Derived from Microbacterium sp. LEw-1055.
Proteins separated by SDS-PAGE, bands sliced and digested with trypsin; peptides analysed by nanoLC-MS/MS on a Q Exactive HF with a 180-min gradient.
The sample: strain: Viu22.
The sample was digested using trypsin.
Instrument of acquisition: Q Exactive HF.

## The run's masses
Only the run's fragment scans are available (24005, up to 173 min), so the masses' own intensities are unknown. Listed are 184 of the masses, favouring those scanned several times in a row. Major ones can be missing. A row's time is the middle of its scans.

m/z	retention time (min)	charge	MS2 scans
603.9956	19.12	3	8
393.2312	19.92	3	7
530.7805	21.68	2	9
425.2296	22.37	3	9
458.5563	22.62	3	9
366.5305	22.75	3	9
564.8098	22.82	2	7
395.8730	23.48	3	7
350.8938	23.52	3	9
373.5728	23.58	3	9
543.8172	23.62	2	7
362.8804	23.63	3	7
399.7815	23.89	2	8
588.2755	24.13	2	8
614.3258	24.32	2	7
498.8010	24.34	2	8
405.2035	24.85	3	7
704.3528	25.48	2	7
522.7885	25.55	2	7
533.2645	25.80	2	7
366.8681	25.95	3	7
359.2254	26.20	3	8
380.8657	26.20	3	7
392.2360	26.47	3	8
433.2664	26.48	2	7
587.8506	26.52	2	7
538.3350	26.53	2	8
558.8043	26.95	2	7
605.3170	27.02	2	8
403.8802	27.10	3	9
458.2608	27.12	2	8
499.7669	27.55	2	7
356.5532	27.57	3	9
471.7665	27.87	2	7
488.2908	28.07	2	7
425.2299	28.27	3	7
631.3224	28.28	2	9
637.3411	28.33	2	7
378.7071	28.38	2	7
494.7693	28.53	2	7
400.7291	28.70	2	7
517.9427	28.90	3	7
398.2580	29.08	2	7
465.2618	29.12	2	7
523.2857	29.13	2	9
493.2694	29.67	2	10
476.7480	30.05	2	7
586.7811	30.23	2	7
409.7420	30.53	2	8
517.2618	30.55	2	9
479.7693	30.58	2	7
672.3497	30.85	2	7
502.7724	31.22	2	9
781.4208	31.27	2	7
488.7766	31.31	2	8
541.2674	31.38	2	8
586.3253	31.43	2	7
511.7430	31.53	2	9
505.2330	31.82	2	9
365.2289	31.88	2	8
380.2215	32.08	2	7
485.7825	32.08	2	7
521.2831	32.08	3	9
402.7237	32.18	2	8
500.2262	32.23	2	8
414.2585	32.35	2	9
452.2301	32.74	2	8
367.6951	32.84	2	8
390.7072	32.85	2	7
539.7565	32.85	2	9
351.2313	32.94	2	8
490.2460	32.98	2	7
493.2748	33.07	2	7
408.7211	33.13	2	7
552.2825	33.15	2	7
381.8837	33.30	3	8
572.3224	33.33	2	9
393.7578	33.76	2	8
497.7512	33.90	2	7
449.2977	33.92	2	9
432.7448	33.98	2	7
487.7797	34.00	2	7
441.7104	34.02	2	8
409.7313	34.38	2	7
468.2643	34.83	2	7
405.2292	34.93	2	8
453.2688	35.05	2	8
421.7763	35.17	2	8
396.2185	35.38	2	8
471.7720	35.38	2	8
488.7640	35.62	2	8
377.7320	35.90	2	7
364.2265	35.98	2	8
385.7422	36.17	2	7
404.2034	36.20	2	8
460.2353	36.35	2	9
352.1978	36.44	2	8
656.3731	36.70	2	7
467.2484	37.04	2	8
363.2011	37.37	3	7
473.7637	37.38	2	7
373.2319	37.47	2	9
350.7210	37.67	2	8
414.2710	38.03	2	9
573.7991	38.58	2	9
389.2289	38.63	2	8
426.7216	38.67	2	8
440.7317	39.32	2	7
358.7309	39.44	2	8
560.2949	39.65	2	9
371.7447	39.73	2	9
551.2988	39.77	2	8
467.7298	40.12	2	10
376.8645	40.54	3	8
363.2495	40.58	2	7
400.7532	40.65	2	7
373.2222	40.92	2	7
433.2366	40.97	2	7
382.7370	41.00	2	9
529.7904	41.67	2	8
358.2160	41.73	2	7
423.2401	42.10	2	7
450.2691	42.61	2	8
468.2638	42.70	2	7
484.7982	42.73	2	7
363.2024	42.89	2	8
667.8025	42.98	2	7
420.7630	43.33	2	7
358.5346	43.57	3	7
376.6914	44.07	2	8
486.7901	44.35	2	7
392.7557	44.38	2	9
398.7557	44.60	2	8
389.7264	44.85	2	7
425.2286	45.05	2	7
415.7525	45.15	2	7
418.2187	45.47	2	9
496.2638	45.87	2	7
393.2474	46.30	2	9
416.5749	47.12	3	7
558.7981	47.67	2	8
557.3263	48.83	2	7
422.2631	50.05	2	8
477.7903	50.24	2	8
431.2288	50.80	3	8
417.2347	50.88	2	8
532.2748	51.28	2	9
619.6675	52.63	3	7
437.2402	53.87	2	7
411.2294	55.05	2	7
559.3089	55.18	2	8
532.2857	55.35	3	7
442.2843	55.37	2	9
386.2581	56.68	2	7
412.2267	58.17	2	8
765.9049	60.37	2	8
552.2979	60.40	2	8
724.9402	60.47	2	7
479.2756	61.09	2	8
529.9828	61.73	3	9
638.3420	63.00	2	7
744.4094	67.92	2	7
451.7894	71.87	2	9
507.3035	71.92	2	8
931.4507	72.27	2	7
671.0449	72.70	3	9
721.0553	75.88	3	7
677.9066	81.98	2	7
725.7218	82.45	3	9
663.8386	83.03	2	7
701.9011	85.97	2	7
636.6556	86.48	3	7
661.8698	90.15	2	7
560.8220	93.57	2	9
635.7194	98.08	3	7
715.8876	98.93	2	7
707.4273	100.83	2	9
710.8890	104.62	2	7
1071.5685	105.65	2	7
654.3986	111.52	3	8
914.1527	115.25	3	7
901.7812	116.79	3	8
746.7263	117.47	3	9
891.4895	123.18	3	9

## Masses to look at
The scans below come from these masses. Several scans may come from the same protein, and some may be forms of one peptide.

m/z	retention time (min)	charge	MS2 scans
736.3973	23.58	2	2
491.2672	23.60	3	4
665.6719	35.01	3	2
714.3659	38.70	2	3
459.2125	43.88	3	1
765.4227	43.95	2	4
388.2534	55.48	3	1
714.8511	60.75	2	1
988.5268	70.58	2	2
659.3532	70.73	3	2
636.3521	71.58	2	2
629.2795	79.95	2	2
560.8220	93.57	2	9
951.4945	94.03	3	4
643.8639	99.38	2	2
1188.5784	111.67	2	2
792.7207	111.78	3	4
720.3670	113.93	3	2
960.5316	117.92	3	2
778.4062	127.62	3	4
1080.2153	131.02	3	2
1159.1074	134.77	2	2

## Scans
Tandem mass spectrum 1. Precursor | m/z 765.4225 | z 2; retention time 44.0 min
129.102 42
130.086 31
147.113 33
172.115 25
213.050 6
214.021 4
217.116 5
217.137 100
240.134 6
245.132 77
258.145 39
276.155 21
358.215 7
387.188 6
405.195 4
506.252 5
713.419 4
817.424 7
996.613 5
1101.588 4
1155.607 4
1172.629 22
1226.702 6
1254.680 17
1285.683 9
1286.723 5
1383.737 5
Explained peaks: 147.11 y1+ +K; 276.16 y2+ +E; 405.20 y3+ +E; 506.25 y4+ +T; 817.42 y7+ +PTL; 1101.59 y9+ +QR; 1172.63 y10+ +A; 245.13 b2+ +ML; 358.22 b3+ +I; 713.42 b6+ +AQR; 1254.68 b11+; 1383.74 b12+ +E; 129.10 y1-H2O+; 130.09 y1-NH3+; 258.15 y2-H2O+; 387.19 y3-H2O+; 1155.61 y10-NH3+; 217.14 a2+
Candidate: MLIAQRPTLTEEK
ID confidence: 99%

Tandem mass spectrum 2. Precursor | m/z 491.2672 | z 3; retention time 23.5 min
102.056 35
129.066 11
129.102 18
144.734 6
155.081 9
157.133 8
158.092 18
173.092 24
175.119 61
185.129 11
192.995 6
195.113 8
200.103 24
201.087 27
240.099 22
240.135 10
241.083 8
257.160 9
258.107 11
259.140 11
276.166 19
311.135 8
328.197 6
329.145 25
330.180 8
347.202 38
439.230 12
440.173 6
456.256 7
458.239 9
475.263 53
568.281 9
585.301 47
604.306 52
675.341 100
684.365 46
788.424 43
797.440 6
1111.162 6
Explained peaks: 175.12 y1+ +R; 276.17 y2+ +T; 347.20 y3+ +A; 475.26 y4+ +Q; 604.31 y5+ +E; 675.34 y6+ +A; 788.42 y7+ +I; 257.16 b2+ +KQ; 328.20 b3+ +A; 456.26 b4+ +Q; 585.30 b5+ +E; 684.37 b6+ +V; 797.44 b7+ +I; 158.09 y1-NH3+; 259.14 y2-NH3+; 330.18 y3-NH3+; 458.24 y4-NH3+; 240.14 b2-NH3+; 439.23 b4-NH3+; 155.08 int. AT-H2O; 157.13 int. IA-CO; 173.09 int. AT; 185.13 int. IA; 200.10 int. QA; 201.09 int. AE; 240.10 int. QE-H2O; 258.11 int. QE; 311.14 int. AQE-H2O; 329.15 int. AQE; 102.06 immonium E
Candidate: KQAQEVIAEQATR
ID confidence: 75%
Alternatives: KQAQEVLAEQATR (20%)

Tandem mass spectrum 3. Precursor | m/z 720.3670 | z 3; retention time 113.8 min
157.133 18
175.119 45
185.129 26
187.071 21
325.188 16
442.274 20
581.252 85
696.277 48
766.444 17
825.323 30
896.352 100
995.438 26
Explained peaks: 175.12 y1+ +R; 581.25 y5+; 696.28 y6+ +D; 825.32 y7+ +E; 896.35 y8+ +A; 995.44 y9+ +V; 185.13 b2+ +LA; 442.27 b5+ +GLS; 766.44 b9+; 157.13 a2+; 187.07 int. GE; 325.19 int. PVGA
Candidate: LAGLSPVGAIGEVVAEDGSMMR
ID confidence: 90%

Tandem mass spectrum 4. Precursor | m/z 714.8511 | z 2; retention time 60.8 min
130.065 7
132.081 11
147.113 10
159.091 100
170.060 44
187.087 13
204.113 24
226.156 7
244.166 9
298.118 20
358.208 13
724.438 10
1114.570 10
Explained peaks: 147.11 y1+ +K; 244.17 y2+ +P; 358.21 y3+ +N; 724.44 y7+; 1114.57 y11+; 226.16 y2-H2O+; 298.12 b2-NH3+; 159.09 immonium W
Candidate: WQSGDMPVGINPK
ID confidence: 90%

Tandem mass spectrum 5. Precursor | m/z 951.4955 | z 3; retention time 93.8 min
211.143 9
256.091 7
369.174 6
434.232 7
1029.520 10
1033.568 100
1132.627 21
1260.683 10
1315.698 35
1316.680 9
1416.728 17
Explained peaks: 434.23 y4+; 1033.57 y9+; 1132.63 y10+ +V; 1260.68 y11+ +Q; 1029.52 b11+; 211.14 int. PL
Candidate: SSAGTKPATVETGYEIQVPLFLETGTR
ID confidence: 60%

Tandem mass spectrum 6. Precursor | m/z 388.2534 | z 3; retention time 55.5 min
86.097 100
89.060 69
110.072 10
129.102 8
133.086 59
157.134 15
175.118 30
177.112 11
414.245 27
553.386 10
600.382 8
Explained peaks: 175.12 y1+ +R; 414.25 y4+ +PAA; 553.39 b5+; 86.10 immonium L/I
Candidate: VALRLPVPAAR
ID confidence: 90%

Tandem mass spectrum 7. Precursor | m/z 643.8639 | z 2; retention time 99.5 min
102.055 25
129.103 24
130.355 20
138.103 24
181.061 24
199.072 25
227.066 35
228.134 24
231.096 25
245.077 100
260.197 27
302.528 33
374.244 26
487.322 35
Explained peaks: 260.20 y2+ +IK; 374.24 y3+ +N; 487.32 y4+ +L; 245.08 b2+ +ED; 129.10 y1-H2O+; 227.07 b2-H2O+; 102.06 a1+; 228.13 int. LN; 231.10 int. TE
Candidate: EDVTEIILNIK
ID confidence: 90%

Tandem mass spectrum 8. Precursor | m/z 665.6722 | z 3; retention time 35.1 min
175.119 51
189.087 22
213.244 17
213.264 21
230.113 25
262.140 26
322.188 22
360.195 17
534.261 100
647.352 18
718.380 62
Explained peaks: 175.12 y1+ +R; 360.20 y3+ +GQ; 534.26 y5+ +SS; 647.35 y6+ +I; 718.38 y7+ +A; 230.11 b2+ +TQ; 322.19 int. ALH
Candidate: TQALHIANQDGQAISSGQR
ID confidence: 90%

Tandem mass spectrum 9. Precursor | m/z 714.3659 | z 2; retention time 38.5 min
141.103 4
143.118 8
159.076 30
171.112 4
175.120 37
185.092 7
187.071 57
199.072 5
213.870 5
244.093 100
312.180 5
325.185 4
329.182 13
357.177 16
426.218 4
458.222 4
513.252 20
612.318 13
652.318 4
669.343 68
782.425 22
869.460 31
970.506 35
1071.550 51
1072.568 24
Explained peaks: 175.12 y1+ +R; 312.18 y2+ +H; 426.22 y3+ +N; 513.25 y4+ +S; 612.32 y5+ +V; 669.34 y6+ +G; 782.43 y7+ +I; 869.46 y8+ +S; 970.51 y9+ +T; 1071.55 y10+ +T; 187.07 b2+ +DA; 244.09 b3+ +G; 357.18 b4+ +L; 458.22 b5+ +T; 652.32 y6-NH3+; 159.08 a2+; 329.18 a4+; 143.12 int. GL-CO; 171.11 int. GL
Candidate: DAGLTTSIGVSNHR
ID confidence: 99%

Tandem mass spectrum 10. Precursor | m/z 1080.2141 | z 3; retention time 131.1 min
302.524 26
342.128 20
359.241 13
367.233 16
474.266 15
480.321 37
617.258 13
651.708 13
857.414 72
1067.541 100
Explained peaks: 359.24 y3+ +AIR; 474.27 y4+ +D; 857.41 y8+; 1067.54 y10+ +PI; 480.32 b5+; 342.13 int. PDE; 367.23 int. GIPV; 617.26 int. PDEFQ
Candidate: LGIPVIGILDTNADPDEFQYPIPGNDDAIR
ID confidence: 60%

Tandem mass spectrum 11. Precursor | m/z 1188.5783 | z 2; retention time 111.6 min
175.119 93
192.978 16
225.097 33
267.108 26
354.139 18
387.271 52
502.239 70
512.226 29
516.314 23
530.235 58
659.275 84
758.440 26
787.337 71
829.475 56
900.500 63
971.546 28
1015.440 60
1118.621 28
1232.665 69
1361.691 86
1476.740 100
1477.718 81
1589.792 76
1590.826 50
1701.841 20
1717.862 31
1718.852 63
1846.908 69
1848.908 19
Explained peaks: 175.12 y1+ +R; 387.27 y3+ +IV; 516.31 y4+ +E; 758.44 y6+ +LE; 829.48 y7+ +A; 900.50 y8+ +A; 971.55 y9+ +A; 1118.62 y10+ +F; 1232.67 y11+ +N; 1361.69 y12+ +E; 1476.74 y13+ +D; 1589.79 y14+ +L; 1717.86 y15+ +Q; 1846.91 y16+ +E; 530.24 b5+; 659.28 b6+ +E; 787.34 b7+ +Q; 1015.44 b9+ +LD; 512.23 b5-H2O+; 502.24 a5+; 225.10 int. SH; 267.11 int. HE; 354.14 int. SHE; 1718.85 y15+ isotope
Candidate: ASFSHEQLDENFAAALEEIVR
ID confidence: 99%

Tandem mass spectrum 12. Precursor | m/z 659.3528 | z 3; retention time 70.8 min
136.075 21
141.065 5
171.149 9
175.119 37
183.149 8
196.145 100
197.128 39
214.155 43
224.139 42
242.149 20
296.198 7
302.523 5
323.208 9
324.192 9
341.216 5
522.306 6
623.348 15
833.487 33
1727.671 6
Explained peaks: 175.12 y1+ +R; 522.31 y4+ +AYL; 623.35 y5+ +T; 833.49 y7+ +PI; 242.15 b2+ +QL; 341.22 b3+ +V; 224.14 b2-H2O+; 323.21 b3-H2O+; 324.19 b3-NH3+; 214.16 a2+; 136.08 immonium Y
Candidate: QLVVSSERDEPITAYLR
ID confidence: 90%

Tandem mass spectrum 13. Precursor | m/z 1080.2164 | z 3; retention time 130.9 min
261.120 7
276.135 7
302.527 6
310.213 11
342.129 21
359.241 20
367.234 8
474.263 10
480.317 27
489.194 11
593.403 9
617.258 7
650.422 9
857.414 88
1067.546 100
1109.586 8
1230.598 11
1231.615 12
Explained peaks: 359.24 y3+ +AIR; 474.26 y4+ +D; 857.41 y8+; 1067.55 y10+ +PI; 1230.60 y11+ +Y; 480.32 b5+; 593.40 b6+ +I; 650.42 b7+ +G; 276.14 int. FQ; 310.21 int. IPV; 342.13 int. PDE; 367.23 int. GIPV; 489.19 int. PDEF; 617.26 int. PDEFQ
Candidate: LGIPVIGILDTNADPDEFQYPIPGNDDAIR
ID confidence: 90%

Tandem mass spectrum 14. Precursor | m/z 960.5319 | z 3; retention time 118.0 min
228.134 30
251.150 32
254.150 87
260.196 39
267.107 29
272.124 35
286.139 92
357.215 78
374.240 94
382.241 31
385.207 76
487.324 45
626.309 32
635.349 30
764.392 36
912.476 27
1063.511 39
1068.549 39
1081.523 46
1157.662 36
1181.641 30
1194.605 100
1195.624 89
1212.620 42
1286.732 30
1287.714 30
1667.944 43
Against scan 7, the neutral mass is about 1592.86 Da heavier. Shared peaks include scan 7's y2+, y3+ and y4+.
Explained peaks: 260.20 y2+ +IK; 374.24 y3+ +N; 487.32 y4+ +L; 1157.66 y10+; 1667.94 y15+; 286.14 b3+ +IDG; 385.21 b4+ +V; 635.35 b6+ +LH; 764.39 b7+ +E; 1212.62 b11+; 357.22 y3-NH3+; 1081.52 b10-H2O+; 1194.61 b11-H2O+; 228.13 int. LN; 251.15 int. LH; 254.15 int. PGV; 267.11 int. HE; 272.12 int. DGV; 382.24 int. PGVK; 626.31 int. PGVKED
Candidate: IDGVLHEFSTIPGVKEDVTEIILNIK
ID confidence: 90%

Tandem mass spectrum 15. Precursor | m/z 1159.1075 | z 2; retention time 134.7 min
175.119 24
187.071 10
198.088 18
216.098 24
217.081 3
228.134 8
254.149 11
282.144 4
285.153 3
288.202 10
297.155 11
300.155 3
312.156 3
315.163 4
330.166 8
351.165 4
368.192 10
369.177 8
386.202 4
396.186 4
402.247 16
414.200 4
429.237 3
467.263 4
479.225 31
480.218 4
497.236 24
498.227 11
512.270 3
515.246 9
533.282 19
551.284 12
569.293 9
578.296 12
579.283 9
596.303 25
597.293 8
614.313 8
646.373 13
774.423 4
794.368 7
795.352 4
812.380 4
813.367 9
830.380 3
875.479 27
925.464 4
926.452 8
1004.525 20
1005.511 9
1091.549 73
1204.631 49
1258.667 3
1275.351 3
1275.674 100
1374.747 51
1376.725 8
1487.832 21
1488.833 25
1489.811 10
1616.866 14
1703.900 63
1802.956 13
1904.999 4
Explained peaks: 175.12 y1+ +R; 288.20 y2+ +I; 402.25 y3+ +N; 533.28 y4+ +M; 646.37 y5+ +L; 774.42 y6+ +Q; 875.48 y7+ +T; 1004.53 y8+ +E; 1091.55 y9+ +S; 1204.63 y10+ +L; 1275.67 y11+ +A; 1374.75 y12+ +V; 1487.83 y13+ +L; 1616.87 y14+ +E; 1703.90 y15+ +S; 1802.96 y16+ +V; 187.07 b2+ +EG; 300.16 b3+ +I; 414.20 b4+ +N; 515.25 b5+ +T; 614.31 b6+ +V; 830.38 b8+ +SE; 1258.67 y11-NH3+; 282.14 b3-H2O+; 396.19 b4-H2O+; 497.24 b5-H2O+; 498.23 b5-NH3+; 596.30 b6-H2O+; 597.29 b6-NH3+; 812.38 b8-H2O+; 813.37 b8-NH3+; 925.46 b9-H2O+; 926.45 b9-NH3+; 386.20 a4+; 198.09 int. NT-H2O; 216.10 int. NT; 217.08 int. SE; 228.13 int. IN; 285.15 int. GIN; 312.16 int. SEL-H2O; 330.17 int. SEL; 429.24 int. VSEL; 1488.83 y13+ isotope
Candidate: EGINTVSELVALSETQLMNIR
ID confidence: 99%

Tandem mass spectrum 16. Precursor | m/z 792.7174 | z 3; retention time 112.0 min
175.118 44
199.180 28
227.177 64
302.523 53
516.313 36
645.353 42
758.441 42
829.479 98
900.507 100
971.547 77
The same neutral mass as scan 11, in a different charge state and at about the same time. The peaks in common include that scan's y1+, y4+, y6+, y7+, y8+ and y9+.
Explained peaks: 175.12 y1+ +R; 516.31 y4+ +EIV; 645.35 y5+ +E; 758.44 y6+ +L; 829.48 y7+ +A; 900.51 y8+ +A; 971.55 y9+ +A
Candidate: ASFSHEQLDENFAAALEEIVR
ID confidence: 90%

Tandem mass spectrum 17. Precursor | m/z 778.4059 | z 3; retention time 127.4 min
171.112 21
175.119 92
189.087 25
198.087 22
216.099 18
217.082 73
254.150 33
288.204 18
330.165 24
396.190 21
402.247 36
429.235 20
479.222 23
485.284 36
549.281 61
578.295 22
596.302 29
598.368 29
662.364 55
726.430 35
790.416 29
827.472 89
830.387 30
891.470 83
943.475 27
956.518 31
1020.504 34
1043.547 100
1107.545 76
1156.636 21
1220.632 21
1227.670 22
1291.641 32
Relative to scan 15, this peptide measures about 16.00 Da heavier. Shared peaks include scan 15's b8+, y1+, y2+ and y3+. Shifted by that mass: that scan's y4+ to 549.28, y5+ to 662.36, y6+ to 790.42, y7+ to 891.47, y8+ to 1020.50.
Explained peaks: 175.12 y1+ +R; 288.20 y2+ +I; 402.25 y3+ +N; 549.28 y4+ +M[Oxidation]; 662.36 y5+ +L; 790.42 y6+ +Q; 891.47 y7+ +T; 1020.50 y8+ +E; 1107.55 y9+ +S; 1220.63 y10+ +L; 830.39 b8+; 943.48 b9+ +L; 485.28 y4-CH4SO+; 598.37 y5-CH4SO+; 726.43 y6-CH4SO+; 827.47 y7-CH4SO+; 956.52 y8-CH4SO+; 1043.55 y9-CH4SO+; 1156.64 y10-CH4SO+; 1227.67 y11-CH4SO+; 396.19 b4-H2O+; 596.30 b6-H2O+; 171.11 int. GI; 189.09 int. SE-CO; 198.09 int. NT-H2O; 216.10 int. NT; 217.08 int. SE; 330.17 int. SEL; 429.24 int. VSEL
Candidate: EGINTVSELVALSETQLM[Oxidation]NIR
ID confidence: 99%

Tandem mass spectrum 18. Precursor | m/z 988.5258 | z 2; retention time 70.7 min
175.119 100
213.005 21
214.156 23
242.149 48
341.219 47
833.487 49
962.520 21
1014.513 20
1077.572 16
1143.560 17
Same neutral mass as scan 12, at another charge and at about the same time. The peaks in common include scan 12's b2+, b3+, y1+ and y7+.
Explained peaks: 175.12 y1+ +R; 833.49 y7+; 962.52 y8+ +E; 242.15 b2+ +QL; 341.22 b3+ +V; 1014.51 b9+; 1143.56 b10+ +E; 214.16 a2+
Candidate: QLVVSSERDEPITAYLR
ID confidence: 90%

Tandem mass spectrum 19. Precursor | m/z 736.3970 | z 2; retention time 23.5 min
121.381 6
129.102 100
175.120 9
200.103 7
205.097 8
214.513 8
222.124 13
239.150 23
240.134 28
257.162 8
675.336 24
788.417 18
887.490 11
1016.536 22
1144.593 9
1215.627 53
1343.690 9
Explained peaks: 175.12 y1+ +R; 675.34 y6+; 788.42 y7+ +I; 887.49 y8+ +V; 1016.54 y9+ +E; 1144.59 y10+ +Q; 1215.63 y11+ +A; 1343.69 y12+ +Q; 257.16 b2+ +KQ; 239.15 b2-H2O+; 240.13 b2-NH3+; 200.10 int. QA
Candidate: KQAQEVIAEQATR
ID confidence: 75%
Alternatives: KQAQEVLAEQATR (20%)

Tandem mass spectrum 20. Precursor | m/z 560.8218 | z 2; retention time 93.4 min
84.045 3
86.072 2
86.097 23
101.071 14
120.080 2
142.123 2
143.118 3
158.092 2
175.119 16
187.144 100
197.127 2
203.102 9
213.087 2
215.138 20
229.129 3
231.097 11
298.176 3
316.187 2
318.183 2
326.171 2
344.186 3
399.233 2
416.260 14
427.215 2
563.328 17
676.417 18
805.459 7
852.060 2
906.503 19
Explained peaks: 175.12 y1+ +R; 416.26 y4+ +GLA; 563.33 y5+ +F; 676.42 y6+ +L; 805.46 y7+ +E; 906.50 y8+ +T; 215.14 b2+ +TL; 316.19 b3+ +T; 158.09 y1-NH3+; 229.13 y2-NH3+; 399.23 y4-NH3+; 197.13 b2-H2O+; 298.18 b3-H2O+; 427.22 b4-H2O+; 187.14 a2+; 203.10 int. TE-CO; 213.09 int. TE-H2O; 231.10 int. TE; 318.18 int. LFG; 84.05 immonium E-H2O; 86.10 immonium L/I; 120.08 immonium F
Candidate: TLTELFGLAR
ID confidence: 99%

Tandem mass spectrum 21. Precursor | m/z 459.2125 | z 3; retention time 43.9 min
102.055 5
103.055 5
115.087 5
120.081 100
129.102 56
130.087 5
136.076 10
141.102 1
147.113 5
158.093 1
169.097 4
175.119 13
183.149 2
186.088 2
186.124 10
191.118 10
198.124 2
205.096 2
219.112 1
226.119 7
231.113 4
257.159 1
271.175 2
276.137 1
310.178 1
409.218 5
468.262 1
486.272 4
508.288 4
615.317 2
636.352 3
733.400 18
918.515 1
Explained peaks: none made
Candidate: no confident match

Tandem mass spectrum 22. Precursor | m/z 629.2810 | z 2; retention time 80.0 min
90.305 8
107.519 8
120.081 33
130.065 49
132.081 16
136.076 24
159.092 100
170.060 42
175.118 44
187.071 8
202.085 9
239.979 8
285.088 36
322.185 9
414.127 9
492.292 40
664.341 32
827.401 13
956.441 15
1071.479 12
Explained peaks: 175.12 y1+ +R; 322.19 y2+ +F; 492.29 y4+ +GL; 664.34 y6+ +GD; 827.40 y7+ +Y; 956.44 y8+ +E; 1071.48 y9+ +D; 120.08 immonium F; 136.08 immonium Y; 159.09 immonium W
Candidate: WDEYGDGLFR
ID confidence: 99%

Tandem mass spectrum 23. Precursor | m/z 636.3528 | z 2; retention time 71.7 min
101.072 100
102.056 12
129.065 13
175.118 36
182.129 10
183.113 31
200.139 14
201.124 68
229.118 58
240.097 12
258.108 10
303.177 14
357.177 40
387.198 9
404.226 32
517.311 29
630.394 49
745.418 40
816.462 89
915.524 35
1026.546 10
Explained peaks: 175.12 y1+ +R; 303.18 y3+ +GA; 404.23 y4+ +T; 517.31 y5+ +L; 630.39 y6+ +L; 745.42 y7+ +D; 816.46 y8+ +A; 915.52 y9+ +V; 229.12 b2+ +VE; 357.18 b3+ +Q; 1026.55 b10+; 387.20 y4-NH3+; 201.12 a2+; 129.07 int. GA; 240.10 int. EQ-H2O; 258.11 int. EQ; 101.07 immonium Q; 102.06 immonium E
Candidate: VEQVADLLTGAR
ID confidence: 99%

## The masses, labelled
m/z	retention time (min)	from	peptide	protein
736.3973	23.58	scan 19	KQAQEVIAEQATR (I or L uncertain)	rpsB
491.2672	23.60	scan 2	KQAQEVIAEQATR (I or L uncertain)	rpsB
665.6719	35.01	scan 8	TQALHIANQDGQAISSGQR	-
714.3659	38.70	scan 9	DAGLTTSIGVSNHR	-
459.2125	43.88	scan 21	not assigned	-
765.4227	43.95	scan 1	MLIAQRPTLTEEK	DNA-directed RNA polymerase subunit alpha (A0ACD4B485)
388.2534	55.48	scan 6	VALRLPVPAAR	-
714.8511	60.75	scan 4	WQSGDMPVGINPK	-
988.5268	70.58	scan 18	QLVVSSERDEPITAYLR	DNA-directed RNA polymerase subunit alpha (A0ACD4B485)
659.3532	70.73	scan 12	QLVVSSERDEPITAYLR	DNA-directed RNA polymerase subunit alpha (A0ACD4B485)
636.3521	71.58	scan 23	VEQVADLLTGAR	-
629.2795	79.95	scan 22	WDEYGDGLFR	-
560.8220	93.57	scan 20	TLTELFGLAR	DNA-directed RNA polymerase subunit alpha (A0ACD4B485)
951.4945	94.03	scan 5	SSAGTKPATVETGYEIQVPLFLETGTR (uncertain)	-
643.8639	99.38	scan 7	EDVTEIILNIK	DNA-directed RNA polymerase subunit alpha (A0ACD4B485)
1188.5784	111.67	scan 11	ASFSHEQLDENFAAALEEIVR	-
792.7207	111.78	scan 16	ASFSHEQLDENFAAALEEIVR	-
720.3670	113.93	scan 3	LAGLSPVGAIGEVVAEDGSMMR	-
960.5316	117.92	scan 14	IDGVLHEFSTIPGVKEDVTEIILNIK	DNA-directed RNA polymerase subunit alpha (A0ACD4B485)
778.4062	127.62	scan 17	EGINTVSELVALSETQLM[Oxidation]NIR	DNA-directed RNA polymerase subunit alpha (A0ACD4B485)
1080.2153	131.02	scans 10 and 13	LGIPVIGILDTNADPDEFQYPIPGNDDAIR	rpsB
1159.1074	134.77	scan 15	EGINTVSELVALSETQLMNIR	DNA-directed RNA polymerase subunit alpha (A0ACD4B485)

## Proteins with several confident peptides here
- Scans 1, 7, 12, 14, 15, 17, 18 and 20: 6 peptides of DNA-directed RNA polymerase subunit alpha (NMQ05_14460, A0ACD4B485, Microbacterium maritypicum). These scans cover residues 1-13, 56-98, 214-223 and 267-287 of its 329 residues.
- Scans 2, 13 and 19: 2 peptides of Small ribosomal subunit protein uS2 (rpsB, A0A147EVH8, Microbacterium testaceum). These scans cover residues 74-86 and 180-209 of its 301 residues. Scan 10 may belong here too.